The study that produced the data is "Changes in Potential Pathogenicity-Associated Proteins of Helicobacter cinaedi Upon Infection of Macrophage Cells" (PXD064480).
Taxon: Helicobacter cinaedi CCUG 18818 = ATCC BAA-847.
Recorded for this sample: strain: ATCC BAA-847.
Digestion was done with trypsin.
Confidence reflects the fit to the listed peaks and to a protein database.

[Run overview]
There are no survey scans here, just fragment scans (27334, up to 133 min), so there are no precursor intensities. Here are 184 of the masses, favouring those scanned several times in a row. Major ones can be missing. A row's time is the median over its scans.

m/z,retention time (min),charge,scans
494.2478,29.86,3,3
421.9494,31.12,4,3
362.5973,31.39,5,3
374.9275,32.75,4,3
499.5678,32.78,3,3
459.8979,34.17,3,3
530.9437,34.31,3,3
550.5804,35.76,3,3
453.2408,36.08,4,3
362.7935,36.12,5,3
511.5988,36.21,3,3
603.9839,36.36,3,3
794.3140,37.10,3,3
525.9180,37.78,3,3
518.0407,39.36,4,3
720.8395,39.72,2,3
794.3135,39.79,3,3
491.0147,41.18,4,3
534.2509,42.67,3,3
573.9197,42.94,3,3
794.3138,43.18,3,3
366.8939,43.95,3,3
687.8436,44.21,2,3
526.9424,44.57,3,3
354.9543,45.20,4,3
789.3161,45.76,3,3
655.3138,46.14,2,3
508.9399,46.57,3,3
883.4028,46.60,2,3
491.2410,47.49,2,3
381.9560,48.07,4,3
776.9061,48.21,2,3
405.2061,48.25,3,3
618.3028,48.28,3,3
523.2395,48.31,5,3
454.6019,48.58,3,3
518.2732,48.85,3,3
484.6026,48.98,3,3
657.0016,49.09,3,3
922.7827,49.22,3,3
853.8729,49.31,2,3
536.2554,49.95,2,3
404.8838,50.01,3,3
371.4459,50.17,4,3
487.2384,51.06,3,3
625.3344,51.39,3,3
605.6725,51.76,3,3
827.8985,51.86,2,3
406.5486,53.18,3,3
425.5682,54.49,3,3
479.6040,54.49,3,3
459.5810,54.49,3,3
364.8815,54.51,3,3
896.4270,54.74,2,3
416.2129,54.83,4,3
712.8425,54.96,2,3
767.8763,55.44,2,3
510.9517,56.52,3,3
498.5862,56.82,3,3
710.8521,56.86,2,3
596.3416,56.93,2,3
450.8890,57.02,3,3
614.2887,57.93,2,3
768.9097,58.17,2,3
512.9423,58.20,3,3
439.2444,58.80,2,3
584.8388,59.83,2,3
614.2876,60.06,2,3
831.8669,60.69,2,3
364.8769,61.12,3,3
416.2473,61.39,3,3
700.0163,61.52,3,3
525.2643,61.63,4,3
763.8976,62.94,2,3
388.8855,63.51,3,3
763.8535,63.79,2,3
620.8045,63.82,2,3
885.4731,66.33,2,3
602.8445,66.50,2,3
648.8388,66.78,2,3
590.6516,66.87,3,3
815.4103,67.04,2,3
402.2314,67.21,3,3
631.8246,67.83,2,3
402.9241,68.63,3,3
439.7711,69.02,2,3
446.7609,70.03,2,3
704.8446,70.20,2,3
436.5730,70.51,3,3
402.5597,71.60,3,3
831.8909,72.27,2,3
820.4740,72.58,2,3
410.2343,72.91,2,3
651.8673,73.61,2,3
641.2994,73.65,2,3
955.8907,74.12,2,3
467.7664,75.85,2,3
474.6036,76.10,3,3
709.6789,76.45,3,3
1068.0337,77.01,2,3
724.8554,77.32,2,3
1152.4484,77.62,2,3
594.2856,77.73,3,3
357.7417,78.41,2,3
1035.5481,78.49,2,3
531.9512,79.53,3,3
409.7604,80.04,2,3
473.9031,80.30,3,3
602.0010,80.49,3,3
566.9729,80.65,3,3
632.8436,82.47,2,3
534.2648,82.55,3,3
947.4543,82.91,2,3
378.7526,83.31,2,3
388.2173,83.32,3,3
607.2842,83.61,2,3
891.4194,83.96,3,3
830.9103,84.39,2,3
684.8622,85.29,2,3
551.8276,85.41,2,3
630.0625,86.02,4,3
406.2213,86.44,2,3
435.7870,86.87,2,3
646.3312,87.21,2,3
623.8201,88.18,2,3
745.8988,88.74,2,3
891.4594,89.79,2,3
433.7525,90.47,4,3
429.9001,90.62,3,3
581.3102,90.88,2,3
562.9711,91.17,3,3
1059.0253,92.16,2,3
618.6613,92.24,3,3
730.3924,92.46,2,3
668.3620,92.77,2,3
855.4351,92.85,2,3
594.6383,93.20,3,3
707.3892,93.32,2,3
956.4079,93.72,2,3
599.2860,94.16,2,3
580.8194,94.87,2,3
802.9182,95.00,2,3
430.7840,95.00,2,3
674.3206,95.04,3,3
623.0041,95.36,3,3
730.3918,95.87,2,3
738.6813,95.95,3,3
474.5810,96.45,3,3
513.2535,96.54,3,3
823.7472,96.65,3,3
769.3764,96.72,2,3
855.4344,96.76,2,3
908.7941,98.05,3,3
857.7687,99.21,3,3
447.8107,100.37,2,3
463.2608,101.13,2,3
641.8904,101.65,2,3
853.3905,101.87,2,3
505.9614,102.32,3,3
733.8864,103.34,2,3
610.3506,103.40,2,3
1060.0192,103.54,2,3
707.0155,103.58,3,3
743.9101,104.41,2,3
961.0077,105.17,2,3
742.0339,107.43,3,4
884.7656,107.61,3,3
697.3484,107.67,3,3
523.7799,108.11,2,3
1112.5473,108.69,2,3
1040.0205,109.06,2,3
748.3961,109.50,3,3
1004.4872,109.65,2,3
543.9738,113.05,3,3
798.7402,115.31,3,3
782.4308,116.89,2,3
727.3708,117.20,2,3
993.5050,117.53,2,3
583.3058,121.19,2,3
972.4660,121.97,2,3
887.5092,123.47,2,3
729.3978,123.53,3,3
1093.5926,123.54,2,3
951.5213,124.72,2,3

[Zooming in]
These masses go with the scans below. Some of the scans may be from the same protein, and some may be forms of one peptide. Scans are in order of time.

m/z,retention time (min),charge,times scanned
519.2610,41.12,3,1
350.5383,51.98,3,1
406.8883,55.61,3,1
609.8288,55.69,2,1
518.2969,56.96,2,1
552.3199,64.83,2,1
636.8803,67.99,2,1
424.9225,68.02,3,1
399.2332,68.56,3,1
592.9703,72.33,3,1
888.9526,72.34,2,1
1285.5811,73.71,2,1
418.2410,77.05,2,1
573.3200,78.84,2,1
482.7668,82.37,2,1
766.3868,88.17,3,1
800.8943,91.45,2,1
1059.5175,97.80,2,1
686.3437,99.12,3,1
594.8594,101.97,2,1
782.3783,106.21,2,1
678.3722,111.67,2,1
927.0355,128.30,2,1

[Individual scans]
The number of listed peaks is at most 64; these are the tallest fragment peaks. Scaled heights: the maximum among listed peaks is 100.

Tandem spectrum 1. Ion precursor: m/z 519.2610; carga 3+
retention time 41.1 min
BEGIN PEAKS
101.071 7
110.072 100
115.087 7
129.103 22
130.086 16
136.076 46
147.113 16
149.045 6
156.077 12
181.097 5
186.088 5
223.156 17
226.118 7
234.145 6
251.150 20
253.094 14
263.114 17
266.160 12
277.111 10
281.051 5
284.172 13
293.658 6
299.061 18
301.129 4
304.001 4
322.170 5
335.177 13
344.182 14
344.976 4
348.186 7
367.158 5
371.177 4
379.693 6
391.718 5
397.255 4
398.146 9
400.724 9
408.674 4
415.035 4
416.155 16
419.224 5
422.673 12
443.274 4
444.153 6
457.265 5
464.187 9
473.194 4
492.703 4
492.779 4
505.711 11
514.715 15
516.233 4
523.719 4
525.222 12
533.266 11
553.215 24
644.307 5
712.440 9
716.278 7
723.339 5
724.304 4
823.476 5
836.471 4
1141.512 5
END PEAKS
Assigned peaks: 147.113 is y1; 284.172 is y2; 397.255 is y3; 712.440 is y6; 253.094 is b2; 416.155 is b3; 553.215 is b4; 277.111 is b4^2; 716.278 is b5; 422.673 is b6^2; 473.194 is b7^2; 523.719 is b8^2; 129.103 is y1-H2O; 130.086 is y1-NH3; 266.160 is y2-H2O; 398.146 is b3-H2O; 464.187 is b7-H2O^2; 514.715 is b8-H2O^2; 1141.512 is b9-H2O; 525.222 is a4; 223.156 is internal LH-CO; 251.150 is internal LH; 301.129 is internal YH; 101.071 is imm. Q; 110.072 is imm. H; 136.076 is imm. Y
Potential peptides:
1. HDYHYQTTLLHK | 99%

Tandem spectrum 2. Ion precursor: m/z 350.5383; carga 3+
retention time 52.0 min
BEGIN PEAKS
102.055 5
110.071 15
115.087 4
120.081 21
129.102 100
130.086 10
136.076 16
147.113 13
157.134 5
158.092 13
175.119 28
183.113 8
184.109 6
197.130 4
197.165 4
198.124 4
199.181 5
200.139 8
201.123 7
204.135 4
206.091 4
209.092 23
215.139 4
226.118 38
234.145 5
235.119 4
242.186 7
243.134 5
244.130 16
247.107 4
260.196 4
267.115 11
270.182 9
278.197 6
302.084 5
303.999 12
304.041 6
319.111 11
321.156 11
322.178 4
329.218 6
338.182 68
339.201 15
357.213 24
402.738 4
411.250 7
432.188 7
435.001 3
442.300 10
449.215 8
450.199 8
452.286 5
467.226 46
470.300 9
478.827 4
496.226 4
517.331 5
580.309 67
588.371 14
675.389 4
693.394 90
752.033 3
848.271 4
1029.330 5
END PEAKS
Assigned peaks: 175.119 is y1; 338.182 is y2; 467.226 is y3; 580.309 is y4; 693.394 is y5; 411.250 is y6^2; 357.213 is b3; 470.300 is b4; 158.092 is y1-NH3; 321.156 is y2-NH3; 449.215 is y3-H2O; 450.199 is y3-NH3; 675.389 is y5-H2O; 402.738 is y6-NH3^2; 339.201 is b3-H2O; 452.286 is b4-H2O; 201.123 is a2; 329.218 is a3; 442.300 is a4; 215.139 is internal IE-CO; 242.186 is internal KL; 243.134 is internal IE; 244.130 is internal DK; 102.055 is imm. E; 136.076 is imm. Y
Potential peptides:
1. LDKLIEYR | 99%

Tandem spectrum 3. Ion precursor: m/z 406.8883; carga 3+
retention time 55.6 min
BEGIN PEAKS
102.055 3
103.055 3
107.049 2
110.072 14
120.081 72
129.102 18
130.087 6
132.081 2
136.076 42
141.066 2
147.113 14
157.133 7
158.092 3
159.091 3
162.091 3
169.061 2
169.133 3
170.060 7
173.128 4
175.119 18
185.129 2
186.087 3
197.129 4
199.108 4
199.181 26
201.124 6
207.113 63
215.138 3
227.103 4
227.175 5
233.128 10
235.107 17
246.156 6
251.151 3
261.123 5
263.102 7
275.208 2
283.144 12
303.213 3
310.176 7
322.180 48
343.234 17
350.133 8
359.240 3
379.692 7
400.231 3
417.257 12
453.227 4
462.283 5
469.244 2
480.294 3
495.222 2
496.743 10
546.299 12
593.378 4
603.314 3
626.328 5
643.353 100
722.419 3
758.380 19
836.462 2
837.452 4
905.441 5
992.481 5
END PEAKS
Assigned peaks: 175.119 is y1; 303.213 is y2; 417.257 is y3; 546.299 is y4; 643.353 is y5; 322.180 is y5^2; 758.380 is y6; 379.692 is y6^2; 905.441 is y7; 453.227 is y7^2; 992.481 is y8; 496.743 is y8^2; 227.175 is b2; 158.092 is y1-NH3; 400.231 is y3-NH3; 626.328 is y5-NH3; 199.181 is a2; 173.128 is internal LS-CO; 199.108 is internal PE-CO; 201.124 is internal LS; 207.113 is internal SF-CO; 227.103 is internal PE; 235.107 is internal SF; 263.102 is internal FD; 350.133 is internal SFD; 469.244 is internal PENK; 102.055 is imm. E; 120.081 is imm. F
Potential peptides:
1. ILSFDPENKR | 99%

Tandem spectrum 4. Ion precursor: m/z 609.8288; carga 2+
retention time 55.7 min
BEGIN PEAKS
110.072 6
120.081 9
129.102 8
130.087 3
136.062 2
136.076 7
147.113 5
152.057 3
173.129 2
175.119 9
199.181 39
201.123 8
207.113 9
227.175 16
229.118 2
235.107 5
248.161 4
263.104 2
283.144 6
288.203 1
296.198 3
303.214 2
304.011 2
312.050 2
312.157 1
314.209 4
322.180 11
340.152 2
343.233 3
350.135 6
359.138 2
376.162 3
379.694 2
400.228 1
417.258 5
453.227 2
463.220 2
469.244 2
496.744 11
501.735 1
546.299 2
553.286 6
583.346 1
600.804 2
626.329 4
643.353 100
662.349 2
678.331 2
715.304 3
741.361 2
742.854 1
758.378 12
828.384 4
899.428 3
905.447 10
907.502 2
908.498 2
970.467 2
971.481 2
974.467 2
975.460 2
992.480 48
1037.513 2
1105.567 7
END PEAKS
The same neutral mass as scan 3, at another charge and at about the same time. Shared peaks include that scan's y5, y5^2, y6, y6^2, y7, y7^2, y8 and y8^2.
Assigned peaks: 175.119 is y1; 303.214 is y2; 417.258 is y3; 546.299 is y4; 643.353 is y5; 322.180 is y5^2; 758.378 is y6; 379.694 is y6^2; 905.447 is y7; 453.227 is y7^2; 992.480 is y8; 496.744 is y8^2; 1105.567 is y9; 553.286 is y9^2; 227.175 is b2; 314.209 is b3; 400.228 is y3-NH3; 626.329 is y5-NH3; 974.467 is y8-H2O; 975.460 is y8-NH3; 296.198 is b3-H2O; 199.181 is a2; 173.129 is internal LS-CO; 201.123 is internal LS; 207.113 is internal SF-CO; 235.107 is internal SF; 263.104 is internal FD; 350.135 is internal SFD; 463.220 is internal LSFD; 469.244 is internal PENK; 120.081 is imm. F
Potential peptides:
1. ILSFDPENKR | 99%

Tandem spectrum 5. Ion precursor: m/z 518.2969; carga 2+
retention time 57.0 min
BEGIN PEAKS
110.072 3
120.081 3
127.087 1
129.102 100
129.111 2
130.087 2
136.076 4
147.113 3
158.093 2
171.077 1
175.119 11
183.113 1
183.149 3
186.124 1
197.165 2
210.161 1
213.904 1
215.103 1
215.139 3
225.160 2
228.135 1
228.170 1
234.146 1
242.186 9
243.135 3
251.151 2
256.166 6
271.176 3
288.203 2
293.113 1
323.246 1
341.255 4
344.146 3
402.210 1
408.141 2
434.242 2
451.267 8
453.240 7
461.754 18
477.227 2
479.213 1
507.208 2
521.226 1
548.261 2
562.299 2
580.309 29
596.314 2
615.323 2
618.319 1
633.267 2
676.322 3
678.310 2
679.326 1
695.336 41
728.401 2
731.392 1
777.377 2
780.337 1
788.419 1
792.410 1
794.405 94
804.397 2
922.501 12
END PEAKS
Assigned peaks: 175.119 is y1; 288.203 is y2; 451.267 is y3; 580.309 is y4; 695.336 is y5; 794.405 is y6; 922.501 is y7; 461.754 is y7^2; 242.186 is b2; 341.255 is b3; 158.093 is y1-NH3; 271.176 is y2-NH3; 434.242 is y3-NH3; 562.299 is y4-H2O; 678.310 is y5-NH3; 777.377 is y6-NH3; 453.240 is y7-NH3^2; 225.160 is b2-NH3; 323.246 is b3-H2O; 215.103 is internal VD; 228.170 is internal KV; 293.113 is internal EY; 344.146 is internal VDE; 408.141 is internal DEY; 507.208 is internal VDEY; 521.226 is internal DEYL; 136.076 is imm. Y
Potential peptides:
1. IKVDEYLR | 99%
Probably co-isolated: VM[Oxidation]RDDFVGAAGMNR (3+), giving 477.227 is y4; 548.261 is y5; 633.267 is b5; 676.322 is y7; 780.337 is b6

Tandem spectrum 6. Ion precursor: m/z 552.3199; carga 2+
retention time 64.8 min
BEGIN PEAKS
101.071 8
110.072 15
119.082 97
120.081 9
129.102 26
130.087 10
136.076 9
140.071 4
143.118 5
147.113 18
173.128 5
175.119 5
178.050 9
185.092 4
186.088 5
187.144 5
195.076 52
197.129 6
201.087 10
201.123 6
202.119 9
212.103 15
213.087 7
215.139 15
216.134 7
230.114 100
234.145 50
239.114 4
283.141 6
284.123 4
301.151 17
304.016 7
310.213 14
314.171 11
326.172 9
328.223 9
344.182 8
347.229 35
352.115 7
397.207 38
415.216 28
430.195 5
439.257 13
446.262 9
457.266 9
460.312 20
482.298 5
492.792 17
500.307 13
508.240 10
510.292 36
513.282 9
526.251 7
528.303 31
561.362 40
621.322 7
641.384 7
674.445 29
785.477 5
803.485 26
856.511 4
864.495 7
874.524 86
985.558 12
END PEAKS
Assigned peaks: 147.113 is y1; 234.145 is y2; 347.229 is y3; 460.312 is y4; 561.362 is y5; 674.445 is y6; 803.485 is y7; 874.524 is y8; 230.114 is b2; 301.151 is b3; 430.195 is b4; 129.102 is y1-H2O; 130.087 is y1-NH3; 216.134 is y2-H2O; 785.477 is y7-H2O; 856.511 is y8-H2O; 985.558 is y9-NH3; 492.792 is y9-H2O^2; 212.103 is b2-H2O; 213.087 is b2-NH3; 283.141 is b3-H2O; 284.123 is b3-NH3; 526.251 is b5-NH3; 202.119 is a2; 173.128 is internal IS-CO; 187.144 is internal IT-CO; 197.129 is internal IT-H2O; 201.087 is internal AE; 201.123 is internal IS; 215.139 is internal IT; 310.213 is internal ITL-H2O; 314.171 is internal AEI; 326.172 is internal EIT-H2O; 328.223 is internal ITL; 344.182 is internal EIT; 415.216 is internal AEIT; 457.266 is internal EITL; 101.071 is imm. Q
Potential peptides:
1. TQAEITLISK | 99%

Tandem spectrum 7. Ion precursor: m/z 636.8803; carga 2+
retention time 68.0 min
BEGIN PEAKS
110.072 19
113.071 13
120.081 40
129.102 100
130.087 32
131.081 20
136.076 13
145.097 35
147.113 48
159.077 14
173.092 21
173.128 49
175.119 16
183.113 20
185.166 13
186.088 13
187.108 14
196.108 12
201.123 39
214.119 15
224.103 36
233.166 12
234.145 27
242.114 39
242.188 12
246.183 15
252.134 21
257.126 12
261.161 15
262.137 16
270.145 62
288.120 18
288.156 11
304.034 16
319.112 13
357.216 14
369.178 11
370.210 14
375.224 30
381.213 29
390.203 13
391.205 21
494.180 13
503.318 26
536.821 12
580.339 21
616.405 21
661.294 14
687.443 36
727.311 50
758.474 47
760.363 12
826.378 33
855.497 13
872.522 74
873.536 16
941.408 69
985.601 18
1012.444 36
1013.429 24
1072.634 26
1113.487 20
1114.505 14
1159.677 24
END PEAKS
Assigned peaks: 147.113 is y1; 262.137 is y2; 375.224 is y3; 503.318 is y4; 616.405 is y5; 687.443 is y6; 758.474 is y7; 872.522 is y8; 985.601 is y9; 1072.634 is y10; 536.821 is y10^2; 1159.677 is y11; 580.339 is y11^2; 201.123 is b2; 288.156 is b3; 129.102 is y1-H2O; 130.087 is y1-NH3; 357.216 is y3-H2O; 855.497 is y8-NH3; 183.113 is b2-H2O; 270.145 is b3-H2O; 173.128 is a2; 257.126 is internal NAA; 370.210 is internal LNAA
Potential peptides:
1. LSSLNAALKLDK | 99%

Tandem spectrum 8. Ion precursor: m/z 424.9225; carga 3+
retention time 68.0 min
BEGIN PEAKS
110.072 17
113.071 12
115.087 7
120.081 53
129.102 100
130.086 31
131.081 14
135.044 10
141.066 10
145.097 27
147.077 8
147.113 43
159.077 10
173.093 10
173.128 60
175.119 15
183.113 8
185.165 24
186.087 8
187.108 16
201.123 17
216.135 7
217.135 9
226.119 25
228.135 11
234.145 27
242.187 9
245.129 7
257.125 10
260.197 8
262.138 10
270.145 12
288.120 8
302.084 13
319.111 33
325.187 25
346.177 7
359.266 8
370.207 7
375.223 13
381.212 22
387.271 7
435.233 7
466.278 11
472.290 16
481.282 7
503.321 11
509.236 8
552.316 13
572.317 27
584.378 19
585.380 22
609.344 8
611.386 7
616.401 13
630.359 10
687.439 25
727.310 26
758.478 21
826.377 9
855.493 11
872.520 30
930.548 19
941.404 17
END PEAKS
The same neutral mass as scan 7, in a different charge state and at about the same time. The peaks in common include scan 7's y1, y2, y3, y4, y5, y6, y7 and y8.
Assigned peaks: 147.113 is y1; 262.138 is y2; 375.223 is y3; 503.321 is y4; 616.401 is y5; 687.439 is y6; 758.478 is y7; 872.520 is y8; 201.123 is b2; 129.102 is y1-H2O; 130.086 is y1-NH3; 855.493 is y8-NH3; 183.113 is b2-H2O; 270.145 is b3-H2O; 173.128 is a2; 257.125 is internal NAA; 370.207 is internal LNAA
Potential peptides:
1. LSSLNAALKLDK | 99%

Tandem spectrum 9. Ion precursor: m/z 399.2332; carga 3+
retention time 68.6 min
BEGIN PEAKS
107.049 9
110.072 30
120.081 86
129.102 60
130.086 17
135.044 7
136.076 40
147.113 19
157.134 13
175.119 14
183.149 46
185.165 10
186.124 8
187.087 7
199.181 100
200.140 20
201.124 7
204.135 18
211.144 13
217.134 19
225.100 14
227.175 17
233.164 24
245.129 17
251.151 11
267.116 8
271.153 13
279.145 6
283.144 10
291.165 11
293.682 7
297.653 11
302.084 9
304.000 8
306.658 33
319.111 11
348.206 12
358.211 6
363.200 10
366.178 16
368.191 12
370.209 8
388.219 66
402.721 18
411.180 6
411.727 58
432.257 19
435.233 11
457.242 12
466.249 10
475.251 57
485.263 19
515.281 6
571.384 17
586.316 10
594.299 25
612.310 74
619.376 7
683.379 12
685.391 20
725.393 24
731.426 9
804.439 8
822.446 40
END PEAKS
Assigned peaks: 147.113 is y1; 204.135 is y2; 291.165 is y3; 388.219 is y4; 475.251 is y5; 612.310 is y6; 306.658 is y6^2; 725.393 is y7; 363.200 is y7^2; 822.446 is y8; 411.727 is y8^2; 485.263 is y9^2; 227.175 is b2; 129.102 is y1-H2O; 130.086 is y1-NH3; 186.124 is y2-H2O; 370.209 is y4-H2O; 457.242 is y5-H2O; 594.299 is y6-H2O; 297.653 is y6-H2O^2; 804.439 is y8-H2O; 402.721 is y8-H2O^2; 199.181 is a2; 183.149 is internal PI-CO; 211.144 is internal PI; 217.134 is internal FP-CO; 225.100 is internal HS; 245.129 is internal FP; 251.151 is internal IH; 348.206 is internal PIH; 358.211 is internal IFP; 435.233 is internal PIHS; 110.072 is imm. H; 120.081 is imm. F
Potential peptides:
1. IIFPIHSPSGK | 99%

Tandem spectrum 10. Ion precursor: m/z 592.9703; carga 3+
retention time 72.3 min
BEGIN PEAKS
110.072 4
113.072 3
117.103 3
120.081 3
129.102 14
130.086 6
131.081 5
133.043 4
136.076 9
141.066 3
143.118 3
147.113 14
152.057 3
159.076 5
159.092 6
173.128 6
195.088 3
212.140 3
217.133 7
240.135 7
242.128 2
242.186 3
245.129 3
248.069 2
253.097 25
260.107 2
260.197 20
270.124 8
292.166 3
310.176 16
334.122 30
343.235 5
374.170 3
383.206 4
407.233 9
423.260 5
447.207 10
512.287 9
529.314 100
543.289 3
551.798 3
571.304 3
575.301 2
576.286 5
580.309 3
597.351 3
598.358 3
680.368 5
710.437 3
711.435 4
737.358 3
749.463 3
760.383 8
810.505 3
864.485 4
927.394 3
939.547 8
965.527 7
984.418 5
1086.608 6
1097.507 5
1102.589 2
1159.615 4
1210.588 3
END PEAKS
Assigned peaks: 147.113 is y1; 310.176 is y2; 423.260 is y3; 749.463 is y7; 864.485 is y8; 965.527 is y9; 1102.589 is y10; 551.798 is y10^2; 1159.615 is y11; 580.309 is y11^2; 680.368 is y13^2; 760.383 is y14^2; 159.076 is b2; 129.102 is y1-H2O; 130.086 is y1-NH3; 292.166 is y2-H2O; 543.289 is y10-NH3^2; 571.304 is y11-H2O^2; 141.066 is b2-H2O; 240.135 is b3-H2O; 131.081 is a2; 110.072 is imm. H; 133.043 is imm. C(cam); 136.076 is imm. Y
Potential peptides:
1. GTVC[Carbamidomethyl]SIGHTDGVGIIYK | 99%

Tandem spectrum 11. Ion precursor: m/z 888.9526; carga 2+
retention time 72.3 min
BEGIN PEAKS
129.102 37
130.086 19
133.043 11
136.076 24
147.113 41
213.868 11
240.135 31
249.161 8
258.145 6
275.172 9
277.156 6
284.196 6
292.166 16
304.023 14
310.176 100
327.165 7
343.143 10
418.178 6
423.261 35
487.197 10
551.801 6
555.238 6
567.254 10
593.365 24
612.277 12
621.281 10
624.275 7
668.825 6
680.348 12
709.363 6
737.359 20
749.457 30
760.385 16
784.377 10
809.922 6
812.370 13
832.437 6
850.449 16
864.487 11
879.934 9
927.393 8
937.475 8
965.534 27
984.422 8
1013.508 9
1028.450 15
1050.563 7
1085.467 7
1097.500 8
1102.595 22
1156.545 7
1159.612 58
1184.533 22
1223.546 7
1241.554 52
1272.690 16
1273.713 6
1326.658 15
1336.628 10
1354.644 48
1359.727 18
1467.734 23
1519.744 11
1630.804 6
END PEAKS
Same neutral mass as scan 10, at another charge and at about the same time. Shared peaks include scan 10's y3, y7, y8, y9, y10, y10^2, y11 and y14^2.
Assigned peaks: 147.113 is y1; 310.176 is y2; 423.261 is y3; 593.365 is y5; 749.457 is y7; 864.487 is y8; 965.534 is y9; 1102.595 is y10; 551.801 is y10^2; 1159.612 is y11; 1272.690 is y12; 1359.727 is y13; 1519.744 is y14; 760.385 is y14^2; 809.922 is y15^2; 258.145 is b3; 418.178 is b4; 812.370 is b8; 1028.450 is b10; 1085.467 is b11; 1184.533 is b12; 1241.554 is b13; 621.281 is b13^2; 1354.644 is b14; 1467.734 is b15; 1630.804 is b16; 129.102 is y1-H2O; 130.086 is y1-NH3; 292.166 is y2-H2O; 240.135 is b3-H2O; 487.197 is b5-H2O; 1223.546 is b13-H2O; 612.277 is b13-H2O^2; 1336.628 is b14-H2O; 668.825 is b14-H2O^2; 784.377 is a8; 1156.545 is a12; 879.934 is parent-H2O^2; 249.161 is internal IY-CO; 277.156 is internal IY; 284.196 is internal GII; 133.043 is imm. C(cam); 136.076 is imm. Y
Potential peptides:
1. GTVC[Carbamidomethyl]SIGHTDGVGIIYK | 99%

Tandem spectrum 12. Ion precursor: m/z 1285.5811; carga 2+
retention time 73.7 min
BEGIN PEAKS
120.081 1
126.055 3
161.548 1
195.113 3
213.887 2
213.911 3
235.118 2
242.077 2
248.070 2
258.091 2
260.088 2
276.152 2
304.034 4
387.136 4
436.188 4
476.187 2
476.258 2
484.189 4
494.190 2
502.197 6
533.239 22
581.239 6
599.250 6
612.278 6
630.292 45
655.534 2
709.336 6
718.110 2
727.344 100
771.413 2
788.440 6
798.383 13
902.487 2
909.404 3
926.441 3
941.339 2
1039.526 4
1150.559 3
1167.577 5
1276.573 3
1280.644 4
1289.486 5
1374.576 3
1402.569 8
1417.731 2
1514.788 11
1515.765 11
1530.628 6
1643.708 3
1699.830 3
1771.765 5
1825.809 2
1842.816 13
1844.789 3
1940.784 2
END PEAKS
Assigned peaks: nothing assigned
Potential peptides: unknown

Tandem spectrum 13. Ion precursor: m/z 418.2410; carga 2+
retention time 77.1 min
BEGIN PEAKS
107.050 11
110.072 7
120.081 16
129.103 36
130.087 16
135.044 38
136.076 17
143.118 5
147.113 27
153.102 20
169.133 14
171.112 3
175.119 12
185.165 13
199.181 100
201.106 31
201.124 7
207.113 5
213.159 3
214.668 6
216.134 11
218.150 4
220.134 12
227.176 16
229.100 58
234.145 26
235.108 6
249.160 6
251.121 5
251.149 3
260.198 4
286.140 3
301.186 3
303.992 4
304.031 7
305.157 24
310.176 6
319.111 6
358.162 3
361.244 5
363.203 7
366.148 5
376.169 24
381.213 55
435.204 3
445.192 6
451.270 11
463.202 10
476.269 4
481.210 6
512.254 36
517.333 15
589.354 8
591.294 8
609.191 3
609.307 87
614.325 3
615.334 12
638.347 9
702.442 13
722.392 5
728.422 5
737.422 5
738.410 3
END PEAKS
Assigned peaks: 147.113 is y1; 234.145 is y2; 381.213 is y3; 512.254 is y4; 609.307 is y5; 305.157 is y5^2; 722.392 is y6; 227.176 is b2; 129.103 is y1-H2O; 130.087 is y1-NH3; 216.134 is y2-H2O; 363.203 is y3-H2O; 591.294 is y5-H2O; 199.181 is a2; 201.106 is internal PM-CO; 207.113 is internal FS-CO; 229.100 is internal PM; 235.108 is internal FS; 366.148 is internal MFS; 376.169 is internal PMF; 463.202 is internal PMFS; 120.081 is imm. F
Potential peptides:
1. ILPMFSK | 99%

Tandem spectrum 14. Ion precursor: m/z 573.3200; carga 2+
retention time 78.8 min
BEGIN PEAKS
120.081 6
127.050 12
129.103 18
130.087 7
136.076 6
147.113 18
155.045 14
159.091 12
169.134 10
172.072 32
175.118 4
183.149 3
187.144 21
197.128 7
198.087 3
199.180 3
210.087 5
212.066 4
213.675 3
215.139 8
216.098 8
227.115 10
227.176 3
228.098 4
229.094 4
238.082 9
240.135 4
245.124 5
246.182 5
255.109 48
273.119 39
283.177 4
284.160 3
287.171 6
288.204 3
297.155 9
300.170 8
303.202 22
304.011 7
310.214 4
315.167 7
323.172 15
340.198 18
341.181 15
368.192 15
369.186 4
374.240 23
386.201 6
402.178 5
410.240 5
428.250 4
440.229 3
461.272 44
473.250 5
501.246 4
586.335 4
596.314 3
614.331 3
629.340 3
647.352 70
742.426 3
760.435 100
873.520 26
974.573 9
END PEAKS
Assigned peaks: 147.113 is y1; 246.182 is y2; 303.202 is y3; 374.240 is y4; 461.272 is y5; 647.352 is y6; 760.435 is y7; 873.520 is y8; 974.573 is y9; 172.072 is b2; 273.119 is b3; 386.201 is b4; 129.103 is y1-H2O; 130.087 is y1-NH3; 629.340 is y6-H2O; 742.426 is y7-H2O; 155.045 is b2-NH3; 255.109 is b3-H2O; 368.192 is b4-H2O; 245.124 is a3; 187.144 is internal TI-CO; 197.128 is internal TI-H2O; 198.087 is internal NT-H2O; 199.180 is internal IL-CO; 215.139 is internal TI; 216.098 is internal NT; 227.176 is internal IL; 300.170 is internal LW; 315.167 is internal SAGV; 402.178 is internal WSAG; 159.091 is imm. W
Potential peptides:
1. GNTILWSAGVK | 99%

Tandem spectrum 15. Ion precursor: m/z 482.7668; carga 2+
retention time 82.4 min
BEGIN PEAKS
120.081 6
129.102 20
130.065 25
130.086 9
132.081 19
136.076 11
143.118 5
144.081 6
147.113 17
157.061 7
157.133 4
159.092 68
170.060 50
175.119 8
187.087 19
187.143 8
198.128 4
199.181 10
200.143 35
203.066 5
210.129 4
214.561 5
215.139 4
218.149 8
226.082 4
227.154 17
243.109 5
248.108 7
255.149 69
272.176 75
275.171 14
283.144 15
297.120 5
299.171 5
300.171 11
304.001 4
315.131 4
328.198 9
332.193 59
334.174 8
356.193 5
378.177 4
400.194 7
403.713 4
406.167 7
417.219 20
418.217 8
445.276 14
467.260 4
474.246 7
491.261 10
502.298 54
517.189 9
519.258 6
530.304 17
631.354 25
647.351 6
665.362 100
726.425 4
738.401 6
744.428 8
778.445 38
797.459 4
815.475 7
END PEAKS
Assigned peaks: 147.113 is y1; 218.149 is y2; 275.171 is y3; 332.193 is y4; 445.276 is y5; 502.298 is y6; 665.362 is y7; 778.445 is y8; 300.171 is b2; 129.102 is y1-H2O; 130.086 is y1-NH3; 272.176 is a2; 299.171 is internal IGGA; 334.174 is internal LYG; 136.076 is imm. Y; 159.092 is imm. W
Potential peptides:
1. WLYGIGGAK | 99%

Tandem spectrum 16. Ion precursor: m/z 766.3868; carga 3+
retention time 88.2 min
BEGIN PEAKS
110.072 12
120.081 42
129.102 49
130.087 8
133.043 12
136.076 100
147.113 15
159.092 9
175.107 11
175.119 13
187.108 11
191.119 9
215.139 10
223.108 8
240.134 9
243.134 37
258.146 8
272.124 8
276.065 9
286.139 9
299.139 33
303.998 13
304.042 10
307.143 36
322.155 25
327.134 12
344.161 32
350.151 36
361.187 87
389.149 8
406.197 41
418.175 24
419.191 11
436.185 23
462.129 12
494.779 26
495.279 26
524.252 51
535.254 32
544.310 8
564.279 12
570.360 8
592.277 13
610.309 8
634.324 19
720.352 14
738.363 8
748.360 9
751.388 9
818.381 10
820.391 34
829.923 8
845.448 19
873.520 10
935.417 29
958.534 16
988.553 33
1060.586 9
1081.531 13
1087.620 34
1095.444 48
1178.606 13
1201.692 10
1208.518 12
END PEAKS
Assigned peaks: 147.113 is y1; 307.143 is y2; 436.185 is y3; 535.254 is y4; 634.324 is y5; 820.391 is y7; 935.417 is y8; 1095.444 is y9; 1208.518 is y10; 129.102 is b2^2; 570.360 is b5; 873.520 is b8; 988.553 is b9; 494.779 is b9^2; 1087.620 is b10; 544.310 is b10^2; 130.087 is y1-NH3; 418.175 is y3-H2O; 272.124 is internal GVD; 286.139 is internal GEV; 389.149 is internal IC[Carbamidomethyl]D; 419.191 is internal FGVD; 462.129 is internal C[Carbamidomethyl]DGE; 120.081 is imm. F; 133.043 is imm. C(cam); 495.279 is b9^2 13C
Potential peptides:
1. KKLEAFGVDVIC[Carbamidomethyl]DGEVVEC[Carbamidomethyl]K picked at isotope +2 | 99%

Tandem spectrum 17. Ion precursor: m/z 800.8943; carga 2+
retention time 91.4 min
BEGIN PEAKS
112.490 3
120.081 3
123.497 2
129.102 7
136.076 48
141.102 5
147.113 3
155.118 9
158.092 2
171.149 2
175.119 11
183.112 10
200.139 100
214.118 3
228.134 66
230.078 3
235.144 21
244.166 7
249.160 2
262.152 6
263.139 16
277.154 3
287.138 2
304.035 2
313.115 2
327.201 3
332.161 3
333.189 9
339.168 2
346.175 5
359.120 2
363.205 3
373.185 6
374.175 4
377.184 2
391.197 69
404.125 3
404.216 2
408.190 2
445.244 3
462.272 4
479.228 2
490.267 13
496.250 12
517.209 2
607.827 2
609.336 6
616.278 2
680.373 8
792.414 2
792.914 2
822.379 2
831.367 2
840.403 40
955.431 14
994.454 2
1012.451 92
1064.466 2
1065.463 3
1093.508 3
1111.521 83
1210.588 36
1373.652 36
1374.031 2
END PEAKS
Assigned peaks: 175.119 is y1; 262.152 is y2; 333.189 is y3; 496.250 is y4; 609.336 is y5; 680.373 is y6; 840.403 is y7; 955.431 is y8; 1012.451 is y9; 1111.521 is y10; 1210.588 is y11; 1373.652 is y12; 228.134 is b2; 391.197 is b3; 490.267 is b4; 158.092 is y1-NH3; 479.228 is y4-NH3; 1093.508 is y10-H2O; 373.185 is b3-H2O; 374.175 is b3-NH3; 200.139 is a2; 363.205 is a3; 462.272 is a4; 235.144 is internal YV-CO; 249.160 is internal IY-CO; 263.139 is internal YV; 277.154 is internal IY; 404.125 is internal GDC[Carbamidomethyl]A; 136.076 is imm. Y
Potential peptides:
1. NIYVVGDC[Carbamidomethyl]ALYASR | 99%

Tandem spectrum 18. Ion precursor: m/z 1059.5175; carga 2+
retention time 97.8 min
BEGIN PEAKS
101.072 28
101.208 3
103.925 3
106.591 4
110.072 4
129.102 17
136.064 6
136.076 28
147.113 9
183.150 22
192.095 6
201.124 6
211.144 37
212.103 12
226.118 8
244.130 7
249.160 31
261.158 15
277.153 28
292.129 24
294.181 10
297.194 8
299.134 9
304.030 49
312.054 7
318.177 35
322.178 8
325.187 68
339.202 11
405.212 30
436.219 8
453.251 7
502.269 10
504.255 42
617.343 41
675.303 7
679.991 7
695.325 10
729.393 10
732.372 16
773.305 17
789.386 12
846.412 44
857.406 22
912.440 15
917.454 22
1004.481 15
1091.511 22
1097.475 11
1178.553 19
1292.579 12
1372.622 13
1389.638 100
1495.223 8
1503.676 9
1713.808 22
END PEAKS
Assigned peaks: nothing assigned
Potential peptides: unknown

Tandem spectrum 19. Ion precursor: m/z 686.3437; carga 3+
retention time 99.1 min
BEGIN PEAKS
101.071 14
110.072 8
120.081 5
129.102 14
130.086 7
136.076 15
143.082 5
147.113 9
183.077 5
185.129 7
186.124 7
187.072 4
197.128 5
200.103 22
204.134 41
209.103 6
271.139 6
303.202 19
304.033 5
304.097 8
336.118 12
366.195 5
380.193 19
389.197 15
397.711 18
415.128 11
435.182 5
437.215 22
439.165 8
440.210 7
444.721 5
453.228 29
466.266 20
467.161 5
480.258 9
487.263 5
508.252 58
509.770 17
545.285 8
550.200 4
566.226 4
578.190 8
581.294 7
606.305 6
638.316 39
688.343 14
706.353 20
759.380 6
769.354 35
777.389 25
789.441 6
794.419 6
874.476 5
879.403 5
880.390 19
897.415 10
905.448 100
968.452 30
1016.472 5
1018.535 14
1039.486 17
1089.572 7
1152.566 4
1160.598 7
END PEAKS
Assigned peaks: 147.113 is y1; 204.134 is y2; 303.202 is y3; 466.266 is y4; 581.294 is y5; 638.316 is y6; 769.354 is y7; 897.415 is y8; 968.452 is y9; 1039.486 is y10; 1152.566 is y11; 187.072 is b2; 437.215 is b4; 508.252 is b5; 706.353 is b7; 777.389 is b8; 389.197 is b8^2; 905.448 is b9; 453.228 is b9^2; 1018.535 is b10; 509.770 is b10^2; 1089.572 is b11; 545.285 is b11^2; 1160.598 is b12; 129.102 is y1-H2O; 130.086 is y1-NH3; 186.124 is y2-H2O; 879.403 is y8-H2O; 880.390 is y8-NH3; 440.210 is y8-H2O^2; 688.343 is b7-H2O; 759.380 is b8-H2O; 380.193 is b8-H2O^2; 480.258 is a5; 143.082 is internal AA; 185.129 is internal AI; 200.103 is internal AQ; 209.103 is internal HA; 271.139 is internal AAQ; 304.097 is internal MGD; 336.118 is internal GDY; 467.161 is internal MGDY; 101.071 is imm. Q; 110.072 is imm. H; 136.076 is imm. Y
Potential peptides:
1. DAIHAPTAQLAAQMGDYVGK | 99%

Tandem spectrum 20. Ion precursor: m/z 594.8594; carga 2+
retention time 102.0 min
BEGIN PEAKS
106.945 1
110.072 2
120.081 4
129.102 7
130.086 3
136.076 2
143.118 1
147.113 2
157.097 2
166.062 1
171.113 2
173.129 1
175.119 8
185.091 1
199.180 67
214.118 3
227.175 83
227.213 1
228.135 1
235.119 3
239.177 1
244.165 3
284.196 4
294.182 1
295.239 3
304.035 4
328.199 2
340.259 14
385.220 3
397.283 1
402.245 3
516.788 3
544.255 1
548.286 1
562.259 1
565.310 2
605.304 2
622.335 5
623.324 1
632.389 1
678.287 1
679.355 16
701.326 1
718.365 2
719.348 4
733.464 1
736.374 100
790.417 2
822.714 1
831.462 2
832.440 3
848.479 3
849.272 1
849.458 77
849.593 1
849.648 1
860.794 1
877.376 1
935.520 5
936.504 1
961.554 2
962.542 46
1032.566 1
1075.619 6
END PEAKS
Assigned peaks: 175.119 is y1; 402.245 is y4; 565.310 is y5; 622.335 is y6; 679.355 is y7; 736.374 is y8; 849.458 is y9; 962.542 is y10; 1075.619 is y11; 227.175 is b2; 340.259 is b3; 328.199 is y3-NH3; 385.220 is y4-NH3; 548.286 is y5-NH3; 605.304 is y6-NH3; 719.348 is y8-NH3; 199.180 is a2; 143.118 is internal LG-CO; 171.113 is internal LG; 228.135 is internal LGG; 284.196 is internal ILG; 397.283 is internal LILG; 136.076 is imm. Y
Potential peptides:
1. ILILGGGYGGLR | 99%

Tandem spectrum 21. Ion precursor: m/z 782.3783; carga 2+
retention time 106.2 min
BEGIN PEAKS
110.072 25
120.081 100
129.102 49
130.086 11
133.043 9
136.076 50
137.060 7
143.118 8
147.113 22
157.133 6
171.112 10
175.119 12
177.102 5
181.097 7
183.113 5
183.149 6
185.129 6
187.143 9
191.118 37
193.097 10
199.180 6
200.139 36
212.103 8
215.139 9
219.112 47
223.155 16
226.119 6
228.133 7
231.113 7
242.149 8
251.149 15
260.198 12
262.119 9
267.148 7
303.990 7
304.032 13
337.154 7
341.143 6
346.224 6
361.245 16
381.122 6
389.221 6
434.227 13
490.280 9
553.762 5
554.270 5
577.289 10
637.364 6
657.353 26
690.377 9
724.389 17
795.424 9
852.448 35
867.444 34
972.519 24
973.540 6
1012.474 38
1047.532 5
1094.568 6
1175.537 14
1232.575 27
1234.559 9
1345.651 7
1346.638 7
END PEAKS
Assigned peaks: 147.113 is y1; 260.198 is y2; 361.245 is y3; 490.280 is y4; 637.364 is y5; 724.389 is y6; 795.424 is y7; 852.448 is y8; 1012.474 is y9; 1175.537 is y10; 1232.575 is y11; 1345.651 is y12; 219.112 is b2; 389.221 is b4; 129.102 is y1-H2O; 130.086 is y1-NH3; 191.118 is a2; 143.118 is internal LG-CO; 157.133 is internal AL-CO; 171.112 is internal LG; 185.129 is internal AL; 187.143 is internal TL-CO; 215.139 is internal TL; 242.149 is internal ALG; 381.122 is internal GYC[Carbamidomethyl]; 120.081 is imm. F; 133.043 is imm. C(cam); 136.076 is imm. Y
Potential peptides:
1. FALGYC[Carbamidomethyl]GASFETLK | 99%

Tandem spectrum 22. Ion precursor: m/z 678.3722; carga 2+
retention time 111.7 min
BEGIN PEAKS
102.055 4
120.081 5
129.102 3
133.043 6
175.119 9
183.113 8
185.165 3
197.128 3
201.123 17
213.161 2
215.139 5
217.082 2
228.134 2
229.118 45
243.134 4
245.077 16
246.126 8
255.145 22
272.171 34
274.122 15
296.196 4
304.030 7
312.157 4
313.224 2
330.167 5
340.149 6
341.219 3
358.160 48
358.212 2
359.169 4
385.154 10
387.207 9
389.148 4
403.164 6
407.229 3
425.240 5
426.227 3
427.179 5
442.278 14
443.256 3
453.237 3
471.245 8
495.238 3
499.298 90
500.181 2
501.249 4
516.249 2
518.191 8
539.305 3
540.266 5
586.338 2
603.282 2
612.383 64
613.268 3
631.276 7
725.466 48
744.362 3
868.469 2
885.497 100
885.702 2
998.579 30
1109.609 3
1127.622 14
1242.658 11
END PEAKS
Assigned peaks: 175.119 is y1; 272.171 is y2; 442.278 is y4; 499.298 is y5; 612.383 is y6; 725.466 is y7; 885.497 is y8; 443.256 is y8^2; 998.579 is y9; 1127.622 is y10; 1242.658 is y11; 229.118 is b2; 358.160 is b3; 471.245 is b4; 631.276 is b5; 744.362 is b6; 255.145 is y2-NH3; 868.469 is y8-NH3; 1109.609 is y10-H2O; 340.149 is b3-H2O; 453.237 is b4-H2O; 613.268 is b5-H2O; 201.123 is a2; 330.167 is a3; 603.282 is a5; 215.139 is internal EL-CO; 217.082 is internal DE-CO; 228.134 is internal IGG; 243.134 is internal EL; 245.077 is internal DE; 246.126 is internal LC[Carbamidomethyl]-CO; 274.122 is internal LC[Carbamidomethyl]; 341.219 is internal LIGG; 385.154 is internal ELC[Carbamidomethyl]-H2O; 387.207 is internal LC[Carbamidomethyl]L; 403.164 is internal ELC[Carbamidomethyl]; 516.249 is internal ELC[Carbamidomethyl]L; 518.191 is internal DELC[Carbamidomethyl]; 102.055 is imm. E; 133.043 is imm. C(cam)
Potential peptides:
1. LDELC[Carbamidomethyl]LIGGIPR | 99%

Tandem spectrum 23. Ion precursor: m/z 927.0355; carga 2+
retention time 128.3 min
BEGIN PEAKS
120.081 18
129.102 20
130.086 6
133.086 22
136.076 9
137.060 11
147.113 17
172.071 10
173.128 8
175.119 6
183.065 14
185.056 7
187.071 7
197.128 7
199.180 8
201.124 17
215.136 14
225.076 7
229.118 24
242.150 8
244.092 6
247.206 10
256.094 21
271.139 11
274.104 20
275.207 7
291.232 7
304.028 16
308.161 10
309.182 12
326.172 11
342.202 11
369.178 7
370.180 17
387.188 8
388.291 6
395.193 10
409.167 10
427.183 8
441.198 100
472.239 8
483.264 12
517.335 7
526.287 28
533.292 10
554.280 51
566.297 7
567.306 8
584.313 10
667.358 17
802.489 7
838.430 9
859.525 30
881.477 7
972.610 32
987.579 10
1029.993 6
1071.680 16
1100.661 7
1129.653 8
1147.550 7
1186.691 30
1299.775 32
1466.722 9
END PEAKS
Assigned peaks: 147.113 is y1; 275.207 is y2; 388.291 is y3; 517.335 is y4; 802.489 is y7; 859.525 is y8; 972.610 is y9; 1071.680 is y10; 1186.691 is y11; 1299.775 is y12; 326.172 is b3; 441.198 is b4; 554.280 is b5; 667.358 is b6; 881.477 is b8; 129.102 is y1-H2O; 130.086 is y1-NH3; 308.161 is b3-H2O; 526.287 is a5; 201.124 is internal ID-CO; 229.118 is internal ID; 342.202 is internal IDI
Potential peptides:
1. [Gln->pyro-Glu]-QTIDILDVIGSVVELKK | 99%

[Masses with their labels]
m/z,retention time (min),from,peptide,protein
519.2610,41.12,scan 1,HDYHYQTTLLHK,ndh
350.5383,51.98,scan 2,LDKLIEYR,ndh
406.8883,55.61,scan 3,ILSFDPENKR,ndh
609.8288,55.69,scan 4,ILSFDPENKR,ndh
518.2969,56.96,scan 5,IKVDEYLR,ndh
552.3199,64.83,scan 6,TQAEITLISK,ndh
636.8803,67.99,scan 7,LSSLNAALKLDK,ndh
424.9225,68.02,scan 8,LSSLNAALKLDK,ndh
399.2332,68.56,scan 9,IIFPIHSPSGK,dnaG
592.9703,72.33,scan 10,GTVC[Carbamidomethyl]SIGHTDGVGIIYK,ndh
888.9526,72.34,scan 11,GTVC[Carbamidomethyl]SIGHTDGVGIIYK,ndh
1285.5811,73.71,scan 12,not assigned,-
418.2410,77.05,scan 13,ILPMFSK,ndh
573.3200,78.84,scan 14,GNTILWSAGVK,ndh
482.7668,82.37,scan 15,WLYGIGGAK,ndh
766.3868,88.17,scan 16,KKLEAFGVDVIC[Carbamidomethyl]DGEVVEC[Carbamidomethyl]K picked at isotope +2,ndh
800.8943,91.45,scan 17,NIYVVGDC[Carbamidomethyl]ALYASR,ndh
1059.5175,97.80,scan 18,not assigned,-
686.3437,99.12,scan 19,DAIHAPTAQLAAQMGDYVGK,ndh
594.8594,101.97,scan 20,ILILGGGYGGLR,ndh
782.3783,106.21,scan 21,FALGYC[Carbamidomethyl]GASFETLK,dnaG
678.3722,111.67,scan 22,LDELC[Carbamidomethyl]LIGGIPR,ndh
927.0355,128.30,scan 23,[Gln->pyro-Glu]-QTIDILDVIGSVVELKK,dnaG

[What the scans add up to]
- Scans 1, 2, 3, 4, 5, 6, 7, 8, 10, 11, 13, 14, 15, 16, 17, 19, 20 and 22: 15 peptides of NADH dehydrogenase (ndh, A0AAI8ML02). These scans cover residues 13-24, 35-56, 87-96, 132-148, 183-194, 208-214, 222-241, 258-268, 285-292, 298-331, 352-368 and 387-395 of its 409 residues.
- Scans 9, 21 and 23: 3 peptides of DNA primase (dnaG, A0AAI8MPT3). These scans cover residues 12-28, 143-156 and 189-199 of its 551 residues.